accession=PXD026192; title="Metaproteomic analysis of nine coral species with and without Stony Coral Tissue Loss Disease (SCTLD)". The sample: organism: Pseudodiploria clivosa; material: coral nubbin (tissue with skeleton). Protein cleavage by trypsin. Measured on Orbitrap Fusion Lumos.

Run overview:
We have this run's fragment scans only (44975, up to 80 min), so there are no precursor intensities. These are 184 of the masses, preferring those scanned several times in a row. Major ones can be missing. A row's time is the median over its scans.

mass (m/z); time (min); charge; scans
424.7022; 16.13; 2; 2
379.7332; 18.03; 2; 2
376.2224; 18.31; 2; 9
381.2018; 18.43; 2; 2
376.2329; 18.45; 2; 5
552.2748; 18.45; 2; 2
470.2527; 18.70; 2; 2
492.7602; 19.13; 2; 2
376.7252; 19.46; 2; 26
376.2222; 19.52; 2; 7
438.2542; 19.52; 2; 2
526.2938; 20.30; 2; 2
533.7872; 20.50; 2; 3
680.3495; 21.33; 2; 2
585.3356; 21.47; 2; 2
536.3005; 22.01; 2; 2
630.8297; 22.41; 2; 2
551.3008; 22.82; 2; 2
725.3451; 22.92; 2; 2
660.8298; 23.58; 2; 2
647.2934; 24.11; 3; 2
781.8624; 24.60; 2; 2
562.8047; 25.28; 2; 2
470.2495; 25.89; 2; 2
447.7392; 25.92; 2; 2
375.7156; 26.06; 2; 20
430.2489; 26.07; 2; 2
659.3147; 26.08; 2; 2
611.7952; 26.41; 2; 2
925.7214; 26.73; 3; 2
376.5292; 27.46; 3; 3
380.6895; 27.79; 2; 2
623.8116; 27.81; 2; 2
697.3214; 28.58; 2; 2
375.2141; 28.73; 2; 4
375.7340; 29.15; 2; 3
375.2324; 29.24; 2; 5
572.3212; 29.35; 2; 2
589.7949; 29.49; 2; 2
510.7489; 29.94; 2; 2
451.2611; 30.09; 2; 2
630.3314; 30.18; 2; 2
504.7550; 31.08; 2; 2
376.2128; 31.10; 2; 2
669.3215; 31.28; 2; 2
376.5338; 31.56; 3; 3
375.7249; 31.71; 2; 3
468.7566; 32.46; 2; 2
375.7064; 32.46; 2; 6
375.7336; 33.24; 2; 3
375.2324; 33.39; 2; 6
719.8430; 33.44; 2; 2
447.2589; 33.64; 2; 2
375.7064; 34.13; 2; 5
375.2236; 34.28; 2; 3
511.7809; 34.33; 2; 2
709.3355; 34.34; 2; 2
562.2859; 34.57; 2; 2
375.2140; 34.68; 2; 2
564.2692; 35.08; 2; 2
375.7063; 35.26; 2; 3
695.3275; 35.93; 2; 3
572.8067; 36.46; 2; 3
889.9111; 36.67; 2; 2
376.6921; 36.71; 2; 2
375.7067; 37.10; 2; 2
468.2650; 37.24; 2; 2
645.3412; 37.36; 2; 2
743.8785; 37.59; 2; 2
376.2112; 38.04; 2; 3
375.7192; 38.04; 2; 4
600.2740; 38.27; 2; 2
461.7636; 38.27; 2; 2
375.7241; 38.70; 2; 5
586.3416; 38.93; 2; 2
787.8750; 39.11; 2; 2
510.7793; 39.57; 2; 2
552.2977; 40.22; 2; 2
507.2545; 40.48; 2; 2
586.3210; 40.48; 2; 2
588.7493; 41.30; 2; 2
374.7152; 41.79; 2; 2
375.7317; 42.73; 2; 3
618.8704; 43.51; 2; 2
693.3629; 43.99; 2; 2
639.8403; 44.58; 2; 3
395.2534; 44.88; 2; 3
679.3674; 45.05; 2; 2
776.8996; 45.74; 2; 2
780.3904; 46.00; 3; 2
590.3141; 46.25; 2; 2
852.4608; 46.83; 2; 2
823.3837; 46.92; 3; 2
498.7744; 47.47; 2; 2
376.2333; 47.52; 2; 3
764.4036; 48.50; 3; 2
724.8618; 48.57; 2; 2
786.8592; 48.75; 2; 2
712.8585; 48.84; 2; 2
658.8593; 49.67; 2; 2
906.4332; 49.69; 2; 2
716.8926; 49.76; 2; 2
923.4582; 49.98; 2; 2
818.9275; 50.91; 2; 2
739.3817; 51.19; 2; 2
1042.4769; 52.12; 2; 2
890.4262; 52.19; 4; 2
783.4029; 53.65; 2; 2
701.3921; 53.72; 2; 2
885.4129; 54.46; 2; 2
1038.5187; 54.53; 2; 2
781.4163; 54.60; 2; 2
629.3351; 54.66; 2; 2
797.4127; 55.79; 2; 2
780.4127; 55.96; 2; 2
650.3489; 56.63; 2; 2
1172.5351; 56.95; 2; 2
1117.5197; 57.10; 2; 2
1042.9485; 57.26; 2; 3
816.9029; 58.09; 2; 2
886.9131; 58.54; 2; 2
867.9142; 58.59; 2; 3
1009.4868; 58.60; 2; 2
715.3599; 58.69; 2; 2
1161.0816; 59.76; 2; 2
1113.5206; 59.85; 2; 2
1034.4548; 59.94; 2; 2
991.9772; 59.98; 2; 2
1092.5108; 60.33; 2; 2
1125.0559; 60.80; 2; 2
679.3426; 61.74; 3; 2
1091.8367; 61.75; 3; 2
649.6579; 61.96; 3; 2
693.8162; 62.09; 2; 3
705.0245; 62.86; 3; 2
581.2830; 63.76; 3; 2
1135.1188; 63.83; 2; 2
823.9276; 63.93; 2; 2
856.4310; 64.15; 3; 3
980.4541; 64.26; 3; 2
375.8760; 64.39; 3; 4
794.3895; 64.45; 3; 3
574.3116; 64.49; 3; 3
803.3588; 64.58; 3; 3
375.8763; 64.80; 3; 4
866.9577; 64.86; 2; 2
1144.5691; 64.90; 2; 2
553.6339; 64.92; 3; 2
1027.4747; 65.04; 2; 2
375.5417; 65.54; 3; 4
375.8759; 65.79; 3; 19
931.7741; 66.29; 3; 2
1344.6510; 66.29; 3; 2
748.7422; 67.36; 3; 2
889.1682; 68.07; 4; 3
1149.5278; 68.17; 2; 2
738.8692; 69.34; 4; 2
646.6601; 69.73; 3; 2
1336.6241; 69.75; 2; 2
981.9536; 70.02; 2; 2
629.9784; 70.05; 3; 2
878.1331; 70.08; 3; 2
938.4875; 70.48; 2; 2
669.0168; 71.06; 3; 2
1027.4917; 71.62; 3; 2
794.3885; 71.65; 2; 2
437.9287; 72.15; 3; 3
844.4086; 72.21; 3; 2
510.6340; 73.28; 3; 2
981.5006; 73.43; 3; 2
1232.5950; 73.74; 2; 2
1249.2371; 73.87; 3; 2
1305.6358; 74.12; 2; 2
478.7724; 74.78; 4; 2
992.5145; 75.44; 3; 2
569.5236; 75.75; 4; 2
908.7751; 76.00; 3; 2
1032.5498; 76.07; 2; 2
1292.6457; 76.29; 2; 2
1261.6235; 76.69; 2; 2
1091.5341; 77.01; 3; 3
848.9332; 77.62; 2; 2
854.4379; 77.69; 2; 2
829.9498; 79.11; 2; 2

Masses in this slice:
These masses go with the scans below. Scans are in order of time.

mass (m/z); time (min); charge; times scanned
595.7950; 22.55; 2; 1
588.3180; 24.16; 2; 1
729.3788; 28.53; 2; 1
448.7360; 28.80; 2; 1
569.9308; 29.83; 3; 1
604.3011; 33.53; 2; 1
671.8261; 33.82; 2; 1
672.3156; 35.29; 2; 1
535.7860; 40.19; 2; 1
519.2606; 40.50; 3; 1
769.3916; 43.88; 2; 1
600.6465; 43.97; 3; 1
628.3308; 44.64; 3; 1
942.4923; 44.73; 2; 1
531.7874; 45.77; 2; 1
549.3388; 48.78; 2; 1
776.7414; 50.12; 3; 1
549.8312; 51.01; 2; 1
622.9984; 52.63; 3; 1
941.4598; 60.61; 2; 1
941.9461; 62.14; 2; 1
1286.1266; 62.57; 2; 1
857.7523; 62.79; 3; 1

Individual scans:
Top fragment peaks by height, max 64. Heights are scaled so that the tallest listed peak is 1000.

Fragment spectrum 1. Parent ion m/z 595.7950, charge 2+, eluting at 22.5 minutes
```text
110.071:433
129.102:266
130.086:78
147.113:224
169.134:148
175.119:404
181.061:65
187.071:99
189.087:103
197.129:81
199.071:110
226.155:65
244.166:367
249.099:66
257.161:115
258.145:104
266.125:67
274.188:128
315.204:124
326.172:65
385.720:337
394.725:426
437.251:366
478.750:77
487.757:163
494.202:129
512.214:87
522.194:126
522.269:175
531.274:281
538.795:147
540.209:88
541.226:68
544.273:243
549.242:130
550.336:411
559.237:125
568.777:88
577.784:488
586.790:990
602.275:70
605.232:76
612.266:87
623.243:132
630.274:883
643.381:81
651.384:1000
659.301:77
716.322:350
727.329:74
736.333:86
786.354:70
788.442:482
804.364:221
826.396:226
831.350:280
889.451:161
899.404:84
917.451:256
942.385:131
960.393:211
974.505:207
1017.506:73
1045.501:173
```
Peptide matches:
  ESGEHTIYVR, 0.99
Explained peaks: {"175.119": "y1", "274.188": "y2", "437.251": "y3", "550.336": "y4", "651.384": "y5", "788.442": "y6", "394.725": "y6²⁺", "974.505": "y8", "487.757": "y8²⁺", "531.274": "y9²⁺", "540.209": "b5", "257.161": "y2-NH3", "385.720": "y6-H2O²⁺", "478.750": "y8-H2O²⁺", "522.269": "y9-H2O²⁺", "199.071": "b2-H2O", "522.194": "b5-H2O", "623.243": "b6-H2O", "736.333": "b7-H2O", "189.087": "a2", "512.214": "a5", "586.790": "precursor-H2O²⁺", "187.071": "internal GE", "110.071": "imm. H"}

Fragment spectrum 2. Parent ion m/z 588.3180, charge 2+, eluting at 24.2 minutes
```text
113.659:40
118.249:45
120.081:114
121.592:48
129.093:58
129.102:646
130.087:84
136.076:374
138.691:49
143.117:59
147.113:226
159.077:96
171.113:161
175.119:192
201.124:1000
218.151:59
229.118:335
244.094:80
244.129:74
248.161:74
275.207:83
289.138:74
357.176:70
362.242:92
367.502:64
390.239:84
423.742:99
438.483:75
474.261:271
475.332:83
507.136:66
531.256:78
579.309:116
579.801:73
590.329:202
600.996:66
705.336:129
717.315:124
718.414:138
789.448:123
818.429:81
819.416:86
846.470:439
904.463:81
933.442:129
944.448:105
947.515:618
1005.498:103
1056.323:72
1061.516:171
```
Peptide matches:
  DLTGAQN(+0.98)LSKK, 0.80
  DLTGAQ(+0.98)NLSKK, 0.20
The fragments leave the site open.
Explained peaks (best match): {"147.113": "y1", "275.207": "y2", "362.242": "y3", "475.332": "y4", "718.414": "y6", "789.448": "y7", "846.470": "y8", "423.742": "y8²⁺", "947.515": "y9", "474.261": "y9²⁺", "229.118": "b2", "129.102": "y1-H2O", "130.087": "y1-NH3", "201.124": "a2", "579.309": "precursor-H2O²⁺", "579.801": "precursor-NH3²⁺", "159.077": "internal TG", "244.094": "internal QN(+0.98)", "357.176": "internal QN(+0.98)L"}

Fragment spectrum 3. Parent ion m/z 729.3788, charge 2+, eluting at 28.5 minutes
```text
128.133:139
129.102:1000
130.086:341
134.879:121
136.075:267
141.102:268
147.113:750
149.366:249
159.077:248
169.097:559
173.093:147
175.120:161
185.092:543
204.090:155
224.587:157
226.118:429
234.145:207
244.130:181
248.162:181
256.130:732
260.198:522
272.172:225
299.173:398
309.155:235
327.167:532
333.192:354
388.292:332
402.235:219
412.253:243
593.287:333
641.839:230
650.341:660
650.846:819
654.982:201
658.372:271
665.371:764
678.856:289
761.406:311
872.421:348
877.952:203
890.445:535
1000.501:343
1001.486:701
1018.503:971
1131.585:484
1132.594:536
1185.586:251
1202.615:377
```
Peptide matches:
  TGPALQEEEN(+0.98)KIK, 0.95
Explained peaks: {"147.113": "y1", "260.198": "y2", "388.292": "y3", "761.406": "y6", "890.445": "y7", "1018.503": "y8", "1131.585": "y9", "1202.615": "y10", "650.341": "y11²⁺", "678.856": "y12²⁺", "159.077": "b2", "256.130": "b3", "327.167": "b4", "129.102": "y1-H2O", "130.086": "y1-NH3", "1000.501": "y8-H2O", "1001.486": "y8-NH3", "641.839": "y11-NH3²⁺", "309.155": "b4-H2O", "299.173": "a4", "141.102": "internal PA-CO", "169.097": "internal PA", "226.118": "internal GPA", "244.130": "internal N(+0.98)K", "650.846": "y11²⁺ M+1", "1132.594": "y9 M+1"}

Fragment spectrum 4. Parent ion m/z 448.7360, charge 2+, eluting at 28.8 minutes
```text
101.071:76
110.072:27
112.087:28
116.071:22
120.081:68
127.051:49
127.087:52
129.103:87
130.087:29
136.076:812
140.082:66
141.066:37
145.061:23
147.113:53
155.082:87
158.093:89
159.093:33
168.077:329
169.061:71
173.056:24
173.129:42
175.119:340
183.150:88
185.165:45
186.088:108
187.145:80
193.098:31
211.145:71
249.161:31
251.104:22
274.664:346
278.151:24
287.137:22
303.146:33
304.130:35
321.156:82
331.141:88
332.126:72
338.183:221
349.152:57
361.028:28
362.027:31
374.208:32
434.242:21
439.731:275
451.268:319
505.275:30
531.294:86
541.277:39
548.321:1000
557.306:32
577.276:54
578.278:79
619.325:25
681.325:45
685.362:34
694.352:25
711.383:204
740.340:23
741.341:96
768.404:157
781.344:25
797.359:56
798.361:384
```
Peptide matches:
  QGYPLYR, 0.99
Explained peaks: {"175.119": "y1", "338.183": "y2", "451.268": "y3", "548.321": "y4", "274.664": "y4²⁺", "711.383": "y5", "768.404": "y6", "186.088": "b2", "349.152": "b3", "434.242": "y3-NH3", "531.294": "y4-NH3", "694.352": "y5-NH3", "168.077": "b2-H2O", "169.061": "b2-NH3", "331.141": "b3-H2O", "332.126": "b3-NH3", "541.277": "b5-H2O", "101.071": "a1", "158.093": "a2", "321.156": "a3", "439.731": "precursor-H2O²⁺", "183.150": "internal PL-CO", "211.145": "internal PL", "374.208": "internal YPL", "112.087": "imm. R-NH3", "136.076": "imm. Y"}

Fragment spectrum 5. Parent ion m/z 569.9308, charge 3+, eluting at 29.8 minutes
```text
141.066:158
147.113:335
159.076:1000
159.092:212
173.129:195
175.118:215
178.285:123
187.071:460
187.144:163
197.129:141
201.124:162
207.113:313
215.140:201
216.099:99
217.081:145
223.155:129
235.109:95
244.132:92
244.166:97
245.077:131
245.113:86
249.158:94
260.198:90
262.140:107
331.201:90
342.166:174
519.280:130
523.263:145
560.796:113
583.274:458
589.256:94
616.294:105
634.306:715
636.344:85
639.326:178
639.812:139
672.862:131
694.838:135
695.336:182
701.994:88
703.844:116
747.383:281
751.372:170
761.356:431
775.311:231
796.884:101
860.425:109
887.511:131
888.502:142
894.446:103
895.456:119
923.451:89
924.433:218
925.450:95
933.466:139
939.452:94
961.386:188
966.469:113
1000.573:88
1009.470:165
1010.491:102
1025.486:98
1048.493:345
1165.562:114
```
Peptide matches:
  DADETKN(+0.98)WIN(+0.98)EKDK, 0.99
Explained peaks: {"147.113": "y1", "262.140": "y2", "519.280": "y4", "634.306": "y5", "747.383": "y6", "933.466": "y7", "1048.493": "y8", "639.326": "y10²⁺", "703.844": "y11²⁺", "761.356": "y12²⁺", "796.884": "y13²⁺", "187.071": "b2", "775.311": "b7", "961.386": "b8", "244.132": "y2-H2O", "245.113": "y2-NH3", "616.294": "y5-H2O", "694.838": "y11-H2O²⁺", "695.336": "y11-NH3²⁺", "159.076": "a2", "217.081": "internal DE-CO", "245.077": "internal DE", "159.092": "imm. W"}

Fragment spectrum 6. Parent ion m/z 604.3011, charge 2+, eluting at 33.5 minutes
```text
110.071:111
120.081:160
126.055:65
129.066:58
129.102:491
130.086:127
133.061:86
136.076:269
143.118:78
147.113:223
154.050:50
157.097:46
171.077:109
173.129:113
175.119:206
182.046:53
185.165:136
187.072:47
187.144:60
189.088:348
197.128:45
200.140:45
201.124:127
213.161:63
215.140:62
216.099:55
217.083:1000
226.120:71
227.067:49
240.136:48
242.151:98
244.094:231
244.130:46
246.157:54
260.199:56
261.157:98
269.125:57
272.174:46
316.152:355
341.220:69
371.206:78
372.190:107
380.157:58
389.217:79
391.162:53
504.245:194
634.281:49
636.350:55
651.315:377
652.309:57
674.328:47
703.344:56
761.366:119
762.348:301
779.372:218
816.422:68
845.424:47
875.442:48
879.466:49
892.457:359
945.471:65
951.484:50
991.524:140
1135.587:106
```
Peptide matches:
  SEVLQFDQNK, 0.99
Explained peaks: {"147.113": "y1", "261.157": "y2", "389.217": "y3", "504.245": "y4", "651.315": "y5", "779.372": "y6", "892.457": "y7", "991.524": "y8", "217.083": "b2", "316.152": "b3", "129.102": "y1-H2O", "130.086": "y1-NH3", "244.130": "y2-NH3", "371.206": "y3-H2O", "372.190": "y3-NH3", "634.281": "y5-NH3", "761.366": "y6-H2O", "762.348": "y6-NH3", "189.088": "a2", "185.165": "internal VL-CO", "213.161": "internal VL", "216.099": "internal DQ-CO", "242.151": "internal LQ", "244.094": "internal DQ", "341.220": "internal VLQ", "391.162": "internal QFD", "120.081": "imm. F"}

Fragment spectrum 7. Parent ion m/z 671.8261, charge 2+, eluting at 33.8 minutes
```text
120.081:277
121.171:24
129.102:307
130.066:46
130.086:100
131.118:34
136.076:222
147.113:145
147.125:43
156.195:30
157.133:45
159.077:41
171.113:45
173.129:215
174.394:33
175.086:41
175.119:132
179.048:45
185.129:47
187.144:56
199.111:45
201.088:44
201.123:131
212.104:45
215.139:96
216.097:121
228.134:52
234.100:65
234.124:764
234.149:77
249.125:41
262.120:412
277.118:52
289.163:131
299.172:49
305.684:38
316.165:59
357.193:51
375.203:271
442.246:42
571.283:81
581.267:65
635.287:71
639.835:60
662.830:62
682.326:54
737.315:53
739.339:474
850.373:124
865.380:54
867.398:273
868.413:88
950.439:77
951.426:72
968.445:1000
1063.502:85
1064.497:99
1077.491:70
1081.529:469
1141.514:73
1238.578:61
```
Peptide matches:
  NFITQGTYENR, 0.99
Explained peaks: {"175.119": "y1", "289.163": "y2", "581.267": "y4", "739.339": "y6", "867.398": "y7", "968.445": "y8", "1081.529": "y9", "262.120": "b2", "375.203": "b3", "850.373": "y7-NH3", "950.439": "y8-H2O", "951.426": "y8-NH3", "1064.497": "y9-NH3", "357.193": "b3-H2O", "234.124": "a2", "159.077": "internal GT", "187.144": "internal IT-CO", "215.139": "internal IT", "120.081": "imm. F", "136.076": "imm. Y"}

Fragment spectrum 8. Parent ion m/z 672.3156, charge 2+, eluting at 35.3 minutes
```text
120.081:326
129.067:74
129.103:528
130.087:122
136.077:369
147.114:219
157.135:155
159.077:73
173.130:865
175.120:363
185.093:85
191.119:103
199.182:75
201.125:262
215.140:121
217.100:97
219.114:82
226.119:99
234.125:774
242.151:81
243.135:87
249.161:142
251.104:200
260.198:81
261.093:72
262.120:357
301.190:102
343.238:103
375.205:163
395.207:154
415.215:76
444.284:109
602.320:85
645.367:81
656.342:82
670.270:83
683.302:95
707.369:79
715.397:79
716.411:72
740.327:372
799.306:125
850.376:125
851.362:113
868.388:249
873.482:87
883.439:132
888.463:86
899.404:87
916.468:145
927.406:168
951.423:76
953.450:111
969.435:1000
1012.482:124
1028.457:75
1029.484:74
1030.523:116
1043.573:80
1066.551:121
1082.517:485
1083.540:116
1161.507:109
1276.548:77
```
Compared with scan 7, this peptide measures about 0.98 Da heavier. Recurring here: scan 7's b2, b3 and y1. Shifted by that mass: scan 7's y6 to 740.327, y7 to 868.388, y8 to 969.435, y9 to 1082.517.
Peptide matches:
  NFITQGTYEN(+0.98)R, 0.98
Explained peaks: {"175.120": "y1", "683.302": "y5", "740.327": "y6", "868.388": "y7", "969.435": "y8", "1082.517": "y9", "262.120": "b2", "375.205": "b3", "850.376": "y7-H2O", "851.362": "y7-NH3", "951.423": "y8-H2O", "234.125": "a2", "159.077": "internal GT", "215.140": "internal IT", "120.081": "imm. F", "136.077": "imm. Y"}

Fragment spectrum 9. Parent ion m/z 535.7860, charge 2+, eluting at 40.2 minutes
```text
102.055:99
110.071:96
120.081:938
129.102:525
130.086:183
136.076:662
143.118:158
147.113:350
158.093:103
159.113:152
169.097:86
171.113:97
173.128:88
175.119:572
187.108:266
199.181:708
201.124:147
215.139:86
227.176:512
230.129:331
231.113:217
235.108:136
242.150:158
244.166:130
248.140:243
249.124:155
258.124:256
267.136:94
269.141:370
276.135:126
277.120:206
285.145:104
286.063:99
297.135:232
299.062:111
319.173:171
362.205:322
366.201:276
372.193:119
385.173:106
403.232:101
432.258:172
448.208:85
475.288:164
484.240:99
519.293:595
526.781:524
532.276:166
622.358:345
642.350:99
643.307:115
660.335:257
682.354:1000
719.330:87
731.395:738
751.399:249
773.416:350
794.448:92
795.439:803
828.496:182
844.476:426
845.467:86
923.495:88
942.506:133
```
Peptide matches:
  QFIYSLGSR, 0.99
Explained peaks: {"175.119": "y1", "319.173": "y3", "432.258": "y4", "519.293": "y5", "682.354": "y6", "795.439": "y7", "942.506": "y8", "276.135": "b2", "158.093": "y1-NH3", "258.124": "b2-H2O", "372.193": "b3-NH3", "248.140": "a2", "526.781": "precursor-H2O²⁺", "120.081": "imm. F", "136.076": "imm. Y"}

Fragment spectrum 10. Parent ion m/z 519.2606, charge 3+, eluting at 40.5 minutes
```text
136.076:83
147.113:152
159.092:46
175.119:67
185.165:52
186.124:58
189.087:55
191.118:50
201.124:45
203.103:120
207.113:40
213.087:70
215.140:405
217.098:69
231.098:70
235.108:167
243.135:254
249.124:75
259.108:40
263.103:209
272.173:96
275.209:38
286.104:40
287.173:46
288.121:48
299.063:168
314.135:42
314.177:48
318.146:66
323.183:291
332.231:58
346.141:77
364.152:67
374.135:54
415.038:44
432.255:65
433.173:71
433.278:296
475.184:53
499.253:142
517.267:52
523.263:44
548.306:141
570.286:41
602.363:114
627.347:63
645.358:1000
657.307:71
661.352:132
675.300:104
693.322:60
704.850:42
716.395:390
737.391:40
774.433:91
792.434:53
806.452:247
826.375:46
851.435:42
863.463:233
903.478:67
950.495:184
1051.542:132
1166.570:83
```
Peptide matches:
  LEFDTSFAPN(+0.98)TGKK, 0.99
Explained peaks: {"147.113": "y1", "275.209": "y2", "332.231": "y3", "433.278": "y4", "548.306": "y5", "645.358": "y6", "323.183": "y6²⁺", "716.395": "y7", "863.463": "y8", "950.495": "y9", "1051.542": "y10", "1166.570": "y11", "243.135": "b2", "627.347": "y6-H2O", "314.177": "y6-H2O²⁺", "517.267": "y10-H2O²⁺", "675.300": "b6-H2O", "215.140": "a2", "186.124": "internal GK", "189.087": "internal TS", "207.113": "internal SF-CO", "213.087": "internal PN(+0.98)", "217.098": "internal SF-H2O", "235.108": "internal SF", "263.103": "internal FD", "287.173": "internal TGK", "314.135": "internal PN(+0.98)T", "346.141": "internal FDT-H2O", "364.152": "internal FDT", "499.253": "internal PN(+0.98)TGK"}

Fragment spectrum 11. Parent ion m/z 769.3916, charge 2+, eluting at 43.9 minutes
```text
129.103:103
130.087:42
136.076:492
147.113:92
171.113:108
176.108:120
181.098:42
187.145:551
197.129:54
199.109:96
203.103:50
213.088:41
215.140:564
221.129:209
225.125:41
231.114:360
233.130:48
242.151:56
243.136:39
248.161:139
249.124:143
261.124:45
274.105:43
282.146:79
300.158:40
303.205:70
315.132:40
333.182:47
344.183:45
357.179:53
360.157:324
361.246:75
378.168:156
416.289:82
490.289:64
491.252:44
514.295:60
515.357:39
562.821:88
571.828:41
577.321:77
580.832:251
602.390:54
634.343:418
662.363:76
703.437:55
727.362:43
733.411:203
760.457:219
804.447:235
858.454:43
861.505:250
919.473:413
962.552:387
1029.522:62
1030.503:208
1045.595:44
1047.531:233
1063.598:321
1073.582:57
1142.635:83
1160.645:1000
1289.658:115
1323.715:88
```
Peptide matches:
  FTELQN(+0.98)AVGSEITK, 0.99
Explained peaks: {"147.113": "y1", "248.161": "y2", "361.246": "y3", "490.289": "y4", "577.321": "y5", "634.343": "y6", "733.411": "y7", "804.447": "y8", "919.473": "y9", "1047.531": "y10", "1289.658": "y12", "249.124": "b2", "378.168": "b3", "491.252": "b4", "129.103": "y1-H2O", "130.087": "y1-NH3", "1029.522": "y10-H2O", "231.114": "b2-H2O", "360.157": "b3-H2O", "221.129": "a2", "274.105": "internal GSE", "315.132": "internal QN(+0.98)A", "344.183": "internal TEL", "357.179": "internal LQN(+0.98)"}

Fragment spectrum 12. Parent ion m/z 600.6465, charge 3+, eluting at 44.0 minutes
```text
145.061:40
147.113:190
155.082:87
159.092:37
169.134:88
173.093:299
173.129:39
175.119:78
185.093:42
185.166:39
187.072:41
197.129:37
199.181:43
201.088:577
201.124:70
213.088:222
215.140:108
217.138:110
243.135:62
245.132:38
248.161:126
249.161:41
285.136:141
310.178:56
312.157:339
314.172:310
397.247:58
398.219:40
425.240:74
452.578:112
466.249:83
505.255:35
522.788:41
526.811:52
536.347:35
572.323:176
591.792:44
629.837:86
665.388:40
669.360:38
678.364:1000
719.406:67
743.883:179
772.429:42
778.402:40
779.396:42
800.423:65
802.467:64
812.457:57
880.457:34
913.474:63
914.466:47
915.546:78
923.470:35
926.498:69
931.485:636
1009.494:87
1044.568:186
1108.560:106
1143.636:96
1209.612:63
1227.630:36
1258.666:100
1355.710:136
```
Peptide matches:
  AELMPDVLPDRSEVTK, 0.99
Explained peaks: {"147.113": "y1", "248.161": "y2", "719.406": "y6", "931.485": "y8", "466.249": "y8²⁺", "1044.568": "y9", "522.788": "y9²⁺", "1143.636": "y10", "572.323": "y10²⁺", "1258.666": "y11", "629.837": "y11²⁺", "1355.710": "y12", "678.364": "y12²⁺", "743.883": "y13²⁺", "800.423": "y14²⁺", "201.088": "b2", "314.172": "b3", "913.474": "y8-H2O", "914.466": "y8-NH3", "669.360": "y12-H2O²⁺", "173.093": "a2", "173.129": "internal VT-CO", "185.093": "internal PD-CO", "201.124": "internal VT", "213.088": "internal PD", "215.140": "internal EL-CO", "217.138": "internal LM-CO", "243.135": "internal EL", "245.132": "internal LM", "312.157": "internal PDV", "425.240": "internal PDVL"}

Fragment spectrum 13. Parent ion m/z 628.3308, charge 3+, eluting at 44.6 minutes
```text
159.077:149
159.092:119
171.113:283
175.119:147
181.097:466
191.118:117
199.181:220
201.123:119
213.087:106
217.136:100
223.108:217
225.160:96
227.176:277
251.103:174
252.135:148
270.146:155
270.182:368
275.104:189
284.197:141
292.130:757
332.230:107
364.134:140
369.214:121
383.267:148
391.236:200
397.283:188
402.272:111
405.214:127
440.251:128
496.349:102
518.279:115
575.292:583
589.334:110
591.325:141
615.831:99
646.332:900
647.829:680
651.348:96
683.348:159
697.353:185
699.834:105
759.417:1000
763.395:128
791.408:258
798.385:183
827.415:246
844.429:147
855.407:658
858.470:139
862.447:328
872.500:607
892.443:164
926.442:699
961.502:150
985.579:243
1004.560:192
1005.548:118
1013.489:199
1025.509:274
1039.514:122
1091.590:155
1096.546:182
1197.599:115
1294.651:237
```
Peptide matches:
  YQILAPTAVAGGFM(+15.99)DGKK, 0.99
Explained peaks: {"332.230": "y3", "798.385": "y7", "855.407": "y8", "926.442": "y9", "1025.509": "y10", "1096.546": "y11", "1197.599": "y12", "1294.651": "y13", "647.829": "y13²⁺", "683.348": "y14²⁺", "292.130": "b2", "405.214": "b3", "589.334": "b5", "858.470": "b8", "791.408": "y8-CH4SO", "862.447": "y9-CH4SO", "615.831": "y13-CH4SO²⁺", "651.348": "y14-CH4SO²⁺", "275.104": "b2-NH3", "252.135": "internal APT-H2O", "270.146": "internal APT", "369.214": "internal PTAV", "440.251": "internal PTAVA"}

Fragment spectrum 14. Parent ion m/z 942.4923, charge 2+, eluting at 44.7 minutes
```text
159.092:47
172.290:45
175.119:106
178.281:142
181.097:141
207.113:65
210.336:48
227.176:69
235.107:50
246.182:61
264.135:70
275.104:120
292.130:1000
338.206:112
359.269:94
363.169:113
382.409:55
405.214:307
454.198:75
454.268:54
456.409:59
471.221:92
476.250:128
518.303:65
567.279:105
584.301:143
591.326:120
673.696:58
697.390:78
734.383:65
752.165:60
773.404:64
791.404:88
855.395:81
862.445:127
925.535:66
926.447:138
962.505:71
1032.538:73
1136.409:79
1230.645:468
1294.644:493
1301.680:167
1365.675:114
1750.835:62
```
Peptide matches:
  YQILAPTAVAGGFM(+15.99)DGKK via the M+1 peak, 0.90
Explained peaks: {"855.395": "y8", "926.447": "y9", "1294.644": "y13", "1365.675": "y14", "292.130": "b2", "405.214": "b3", "518.303": "b4", "734.383": "y7-CH4SO", "791.404": "y8-CH4SO", "862.445": "y9-CH4SO", "1230.645": "y13-CH4SO", "1301.680": "y14-CH4SO", "275.104": "b2-NH3", "264.135": "a2", "227.176": "internal IL"}

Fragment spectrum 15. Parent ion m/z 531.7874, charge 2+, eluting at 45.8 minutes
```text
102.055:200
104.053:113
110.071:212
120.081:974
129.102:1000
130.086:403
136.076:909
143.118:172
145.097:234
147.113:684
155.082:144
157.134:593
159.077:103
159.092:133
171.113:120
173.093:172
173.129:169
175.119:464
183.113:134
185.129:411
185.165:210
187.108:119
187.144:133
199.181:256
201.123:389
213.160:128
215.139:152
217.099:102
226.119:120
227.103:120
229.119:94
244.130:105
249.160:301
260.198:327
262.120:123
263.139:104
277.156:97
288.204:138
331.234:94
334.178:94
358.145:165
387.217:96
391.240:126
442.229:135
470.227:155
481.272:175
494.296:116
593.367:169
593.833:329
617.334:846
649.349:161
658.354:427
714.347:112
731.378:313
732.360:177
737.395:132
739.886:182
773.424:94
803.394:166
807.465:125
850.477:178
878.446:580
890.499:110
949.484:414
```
Peptide matches:
  LAFNPEMLK, 0.99
Explained peaks: {"147.113": "y1", "260.198": "y2", "391.240": "y3", "617.334": "y5", "731.378": "y6", "878.446": "y7", "949.484": "y8", "185.129": "b2", "129.102": "y1-H2O", "130.086": "y1-NH3", "714.347": "y6-NH3", "157.134": "a2", "358.145": "internal PEM", "102.055": "imm. E", "104.053": "imm. M", "120.081": "imm. F"}

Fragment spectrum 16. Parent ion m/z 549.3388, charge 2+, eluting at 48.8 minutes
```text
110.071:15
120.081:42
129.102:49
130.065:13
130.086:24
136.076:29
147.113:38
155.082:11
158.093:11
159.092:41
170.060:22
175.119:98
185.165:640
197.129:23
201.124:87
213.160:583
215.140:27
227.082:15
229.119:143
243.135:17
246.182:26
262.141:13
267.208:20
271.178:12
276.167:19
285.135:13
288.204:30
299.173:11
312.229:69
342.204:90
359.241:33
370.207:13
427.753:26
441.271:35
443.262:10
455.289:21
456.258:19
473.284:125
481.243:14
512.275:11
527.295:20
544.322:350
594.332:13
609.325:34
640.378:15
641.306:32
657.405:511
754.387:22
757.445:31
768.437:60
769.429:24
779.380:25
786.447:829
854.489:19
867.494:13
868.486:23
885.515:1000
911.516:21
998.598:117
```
Peptide matches:
  VLVELANALR, 0.99
Explained peaks: {"175.119": "y1", "288.204": "y2", "359.241": "y3", "473.284": "y4", "544.322": "y5", "657.405": "y6", "786.447": "y7", "885.515": "y8", "443.262": "y8²⁺", "998.598": "y9", "213.160": "b2", "312.229": "b3", "441.271": "b4", "158.093": "y1-NH3", "271.178": "y2-NH3", "456.258": "y4-NH3", "527.295": "y5-NH3", "640.378": "y6-NH3", "768.437": "y7-H2O", "868.486": "y8-NH3", "185.165": "a2", "201.124": "internal VE-CO", "215.140": "internal EL-CO", "229.119": "internal VE", "243.135": "internal EL", "299.173": "internal LAN", "342.204": "internal LVE", "370.207": "internal LANA", "455.289": "internal LVEL"}

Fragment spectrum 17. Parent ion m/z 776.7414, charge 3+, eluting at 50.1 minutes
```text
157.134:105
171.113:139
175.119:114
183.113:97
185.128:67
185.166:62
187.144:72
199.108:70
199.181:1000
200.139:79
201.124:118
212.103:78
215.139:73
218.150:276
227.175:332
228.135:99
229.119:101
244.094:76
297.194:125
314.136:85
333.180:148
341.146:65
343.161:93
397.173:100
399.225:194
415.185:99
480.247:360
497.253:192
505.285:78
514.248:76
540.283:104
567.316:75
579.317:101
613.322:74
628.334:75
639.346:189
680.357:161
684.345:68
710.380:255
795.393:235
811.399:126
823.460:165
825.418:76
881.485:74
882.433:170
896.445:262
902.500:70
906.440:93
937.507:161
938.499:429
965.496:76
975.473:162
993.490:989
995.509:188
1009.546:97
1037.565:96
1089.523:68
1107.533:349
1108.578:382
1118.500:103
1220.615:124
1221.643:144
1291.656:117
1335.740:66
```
Peptide matches:
  TLQEKYESQLAYVQ(+0.98)SQ(+0.98)VLAK, 0.60
  none of these, 0.40
Explained peaks: {"218.150": "y2", "1037.565": "y9", "1108.578": "y10", "215.139": "b2", "1107.533": "b9", "1220.615": "b10", "1291.656": "b11", "200.139": "y2-H2O", "201.124": "y2-NH3", "710.380": "y13-NH3²⁺", "1089.523": "b9-H2O", "187.144": "a2"}

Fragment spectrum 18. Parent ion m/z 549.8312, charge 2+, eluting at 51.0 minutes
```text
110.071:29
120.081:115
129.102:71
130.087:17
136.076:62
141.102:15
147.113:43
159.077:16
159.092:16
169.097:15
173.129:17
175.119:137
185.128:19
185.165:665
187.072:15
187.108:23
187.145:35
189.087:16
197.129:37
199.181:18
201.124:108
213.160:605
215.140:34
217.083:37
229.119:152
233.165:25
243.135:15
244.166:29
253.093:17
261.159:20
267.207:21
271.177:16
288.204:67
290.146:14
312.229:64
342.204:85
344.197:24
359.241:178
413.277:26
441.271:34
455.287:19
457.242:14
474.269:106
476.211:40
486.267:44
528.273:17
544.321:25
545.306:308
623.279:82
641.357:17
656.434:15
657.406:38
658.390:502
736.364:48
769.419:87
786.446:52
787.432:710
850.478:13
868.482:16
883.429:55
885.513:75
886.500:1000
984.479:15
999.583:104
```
Relative to scan 16, the neutral mass is about 0.98 Da heavier. Shared peaks include that scan's b2, b3, b4, y1, y2 and y3. Moved by the same mass: that scan's y4 to 474.269, y5 to 545.306, y6 to 658.390, y7 to 787.432, y8 to 886.500.
Peptide matches:
  VLVELAN(+0.98)ALR, 0.99
Explained peaks: {"175.119": "y1", "288.204": "y2", "359.241": "y3", "474.269": "y4", "545.306": "y5", "658.390": "y6", "787.432": "y7", "886.500": "y8", "999.583": "y9", "213.160": "b2", "312.229": "b3", "441.271": "b4", "271.177": "y2-NH3", "457.242": "y4-NH3", "528.273": "y5-NH3", "641.357": "y6-NH3", "769.419": "y7-H2O", "185.165": "a2", "413.277": "a4", "159.077": "internal AN(+0.98)-CO", "185.128": "internal LA", "187.072": "internal AN(+0.98)", "201.124": "internal VE-CO", "215.140": "internal EL-CO", "229.119": "internal VE", "243.135": "internal EL", "342.204": "internal LVE", "455.287": "internal LVEL"}

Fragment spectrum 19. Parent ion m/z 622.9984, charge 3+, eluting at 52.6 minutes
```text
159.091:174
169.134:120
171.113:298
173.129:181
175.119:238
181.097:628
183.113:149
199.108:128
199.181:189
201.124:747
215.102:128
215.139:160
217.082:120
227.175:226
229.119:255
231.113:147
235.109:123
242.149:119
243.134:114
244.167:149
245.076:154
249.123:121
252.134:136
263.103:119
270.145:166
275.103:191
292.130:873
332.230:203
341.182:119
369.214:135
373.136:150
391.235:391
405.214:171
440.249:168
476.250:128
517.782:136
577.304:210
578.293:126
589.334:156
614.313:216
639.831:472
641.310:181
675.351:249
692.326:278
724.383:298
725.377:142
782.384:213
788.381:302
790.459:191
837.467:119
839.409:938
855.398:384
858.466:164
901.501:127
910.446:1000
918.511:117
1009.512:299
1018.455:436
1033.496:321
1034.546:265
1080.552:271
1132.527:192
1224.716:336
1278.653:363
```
Relative to scan 13, the neutral mass is about 16.00 Da lighter. Recurring here: that scan's b2, b3, b5, b8 and y3. Shifted by that mass: scan 13's y7 to 782.384, y8 to 839.409, y9 to 910.446, y10 to 1009.512, y11 to 1080.552.
Peptide matches:
  YQILAPTAVAGGFMDGKK, 0.99
Explained peaks: {"332.230": "y3", "578.293": "y5", "782.384": "y7", "839.409": "y8", "910.446": "y9", "1009.512": "y10", "1080.552": "y11", "1278.653": "y13", "639.831": "y13²⁺", "675.351": "y14²⁺", "292.130": "b2", "405.214": "b3", "589.334": "b5", "858.466": "b8", "275.103": "b2-NH3", "242.149": "internal AVA", "252.134": "internal APT-H2O", "270.145": "internal APT", "341.182": "internal APTA", "369.214": "internal PTAV", "440.249": "internal PTAVA"}

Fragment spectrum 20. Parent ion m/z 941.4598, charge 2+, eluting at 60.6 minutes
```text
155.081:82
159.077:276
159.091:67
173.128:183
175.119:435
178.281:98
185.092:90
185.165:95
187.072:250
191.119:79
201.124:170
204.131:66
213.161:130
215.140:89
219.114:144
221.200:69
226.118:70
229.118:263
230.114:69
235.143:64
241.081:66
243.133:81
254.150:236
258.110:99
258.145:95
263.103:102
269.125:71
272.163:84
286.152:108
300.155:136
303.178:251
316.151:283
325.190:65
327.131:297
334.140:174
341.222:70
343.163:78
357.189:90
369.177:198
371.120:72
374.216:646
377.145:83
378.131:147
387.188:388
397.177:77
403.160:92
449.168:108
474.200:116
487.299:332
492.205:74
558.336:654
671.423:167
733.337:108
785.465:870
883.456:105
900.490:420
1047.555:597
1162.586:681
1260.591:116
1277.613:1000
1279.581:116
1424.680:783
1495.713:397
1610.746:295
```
Peptide matches:
  ASIDAFDN(+0.98)FDNIALAQR, 0.99
Explained peaks: {"175.119": "y1", "303.178": "y2", "374.216": "y3", "487.299": "y4", "558.336": "y5", "671.423": "y6", "785.465": "y7", "900.490": "y8", "1047.555": "y9", "1162.586": "y10", "1277.613": "y11", "1424.680": "y12", "1495.713": "y13", "1610.746": "y14", "159.077": "b2", "272.163": "b3", "387.188": "b4", "286.152": "y2-NH3", "357.189": "y3-NH3", "883.456": "y8-NH3", "1260.591": "y11-NH3", "254.150": "b3-H2O", "369.177": "b4-H2O", "173.128": "internal SI-CO", "187.072": "internal DA", "191.119": "internal AF-CO", "201.124": "internal SI", "219.114": "internal AF", "229.118": "internal ID", "263.103": "internal FD", "300.155": "internal IDA", "316.151": "internal SID", "334.140": "internal DAF", "343.163": "internal DNI", "377.145": "internal FDN", "378.131": "internal FDN(+0.98)", "449.168": "internal DAFD"}

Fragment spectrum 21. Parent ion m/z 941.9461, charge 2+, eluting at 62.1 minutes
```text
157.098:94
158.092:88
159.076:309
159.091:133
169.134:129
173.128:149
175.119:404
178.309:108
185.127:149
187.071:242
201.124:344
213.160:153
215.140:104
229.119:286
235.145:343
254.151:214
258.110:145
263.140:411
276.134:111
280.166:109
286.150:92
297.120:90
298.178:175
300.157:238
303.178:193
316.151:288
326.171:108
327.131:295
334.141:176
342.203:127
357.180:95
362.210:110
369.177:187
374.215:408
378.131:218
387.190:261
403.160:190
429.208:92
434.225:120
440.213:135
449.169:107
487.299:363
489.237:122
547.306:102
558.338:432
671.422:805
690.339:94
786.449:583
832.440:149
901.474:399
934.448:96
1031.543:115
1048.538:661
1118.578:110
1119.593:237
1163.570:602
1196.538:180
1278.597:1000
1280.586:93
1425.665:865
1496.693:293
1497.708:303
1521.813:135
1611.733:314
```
Against scan 20, this peptide measures about 0.97 Da heavier. Recurring here: scan 20's b2, b4, y1, y2, y3, y4, y5 and y6. Moved by the same mass: that scan's y7 to 786.449, y8 to 901.474, y9 to 1048.538, y10 to 1163.570, y11 to 1278.597.
Peptide matches:
  ASIDAFDN(+0.98)FDN(+0.98)IALAQR, 0.99
Explained peaks: {"175.119": "y1", "303.178": "y2", "374.215": "y3", "487.299": "y4", "558.338": "y5", "671.422": "y6", "786.449": "y7", "901.474": "y8", "1048.538": "y9", "1163.570": "y10", "1278.597": "y11", "1425.665": "y12", "1496.693": "y13", "1611.733": "y14", "159.076": "b2", "387.190": "b4", "158.092": "y1-NH3", "286.150": "y2-NH3", "254.151": "b3-H2O", "369.177": "b4-H2O", "440.213": "b5-H2O", "173.128": "internal SI-CO", "185.127": "internal IA", "187.071": "internal DA", "201.124": "internal SI", "229.119": "internal ID", "300.157": "internal IDA", "316.151": "internal SID", "334.141": "internal DAF", "378.131": "internal FDN(+0.98)", "449.169": "internal DAFD", "1497.708": "y13 M+1"}

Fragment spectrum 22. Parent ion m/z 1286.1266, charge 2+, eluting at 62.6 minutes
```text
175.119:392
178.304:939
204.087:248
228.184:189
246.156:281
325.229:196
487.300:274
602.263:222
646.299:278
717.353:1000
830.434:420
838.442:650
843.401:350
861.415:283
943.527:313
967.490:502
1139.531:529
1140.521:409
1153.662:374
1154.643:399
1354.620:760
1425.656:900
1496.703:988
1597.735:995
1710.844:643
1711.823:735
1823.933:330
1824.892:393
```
Peptide matches:
  SVGSSMAQLLTAASQGN(+0.98)ESYTGIAAR, 0.90
Explained peaks: {"175.119": "y1", "246.156": "y2", "487.300": "y5", "838.442": "y8", "967.490": "y9", "1139.531": "y11", "1354.620": "y13", "1425.656": "y14", "1496.703": "y15", "1597.735": "y16", "1710.844": "y17", "1823.933": "y18", "861.415": "b9", "602.263": "b7-H2O", "843.401": "b9-H2O"}

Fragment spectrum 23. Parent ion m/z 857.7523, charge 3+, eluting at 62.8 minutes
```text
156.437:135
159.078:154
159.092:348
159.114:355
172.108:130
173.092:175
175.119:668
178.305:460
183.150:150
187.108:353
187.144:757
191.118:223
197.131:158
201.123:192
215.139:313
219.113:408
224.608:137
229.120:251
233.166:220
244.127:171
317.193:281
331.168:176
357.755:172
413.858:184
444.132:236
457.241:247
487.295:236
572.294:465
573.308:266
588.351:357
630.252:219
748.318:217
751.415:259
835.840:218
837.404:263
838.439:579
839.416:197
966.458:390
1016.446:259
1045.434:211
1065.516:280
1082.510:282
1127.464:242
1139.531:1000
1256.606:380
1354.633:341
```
The same neutral mass as scan 22, at another charge and at about the same time. The peaks in common include that scan's y1, y5, y8, y11 and y13.
Peptide matches:
  SVGSSMAQLLTAASQGN(+0.98)ESYTGIAAR, 0.85
  none of these, 0.15
Explained peaks: {"175.119": "y1", "317.193": "y3", "487.295": "y5", "588.351": "y6", "751.415": "y7", "838.439": "y8", "1082.510": "y10", "1139.531": "y11", "1354.633": "y13", "187.108": "b2", "244.127": "b3", "748.318": "b8", "159.114": "a2"}

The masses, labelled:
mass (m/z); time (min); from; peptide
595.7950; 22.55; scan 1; ESGEHTIYVR
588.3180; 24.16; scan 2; DLTGAQN(+0.98)LSKK (site uncertain)
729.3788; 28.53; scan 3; TGPALQEEEN(+0.98)KIK
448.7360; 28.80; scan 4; QGYPLYR
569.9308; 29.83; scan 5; DADETKN(+0.98)WIN(+0.98)EKDK
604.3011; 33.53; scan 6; SEVLQFDQNK
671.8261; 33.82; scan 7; NFITQGTYENR
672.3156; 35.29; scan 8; NFITQGTYEN(+0.98)R
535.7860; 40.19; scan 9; QFIYSLGSR
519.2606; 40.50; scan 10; LEFDTSFAPN(+0.98)TGKK
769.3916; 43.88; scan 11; FTELQN(+0.98)AVGSEITK
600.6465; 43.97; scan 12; AELMPDVLPDRSEVTK
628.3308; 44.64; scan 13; YQILAPTAVAGGFM(+15.99)DGKK
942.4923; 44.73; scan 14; YQILAPTAVAGGFM(+15.99)DGKK via the M+1 peak
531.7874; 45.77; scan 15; LAFNPEMLK
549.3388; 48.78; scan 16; VLVELANALR
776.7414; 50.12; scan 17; TLQEKYESQLAYVQ(+0.98)SQ(+0.98)VLAK (uncertain)
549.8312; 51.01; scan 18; VLVELAN(+0.98)ALR
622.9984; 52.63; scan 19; YQILAPTAVAGGFMDGKK
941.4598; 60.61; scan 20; ASIDAFDN(+0.98)FDNIALAQR
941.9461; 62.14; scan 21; ASIDAFDN(+0.98)FDN(+0.98)IALAQR
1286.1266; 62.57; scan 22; SVGSSMAQLLTAASQGN(+0.98)ESYTGIAAR
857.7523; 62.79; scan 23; SVGSSMAQLLTAASQGN(+0.98)ESYTGIAAR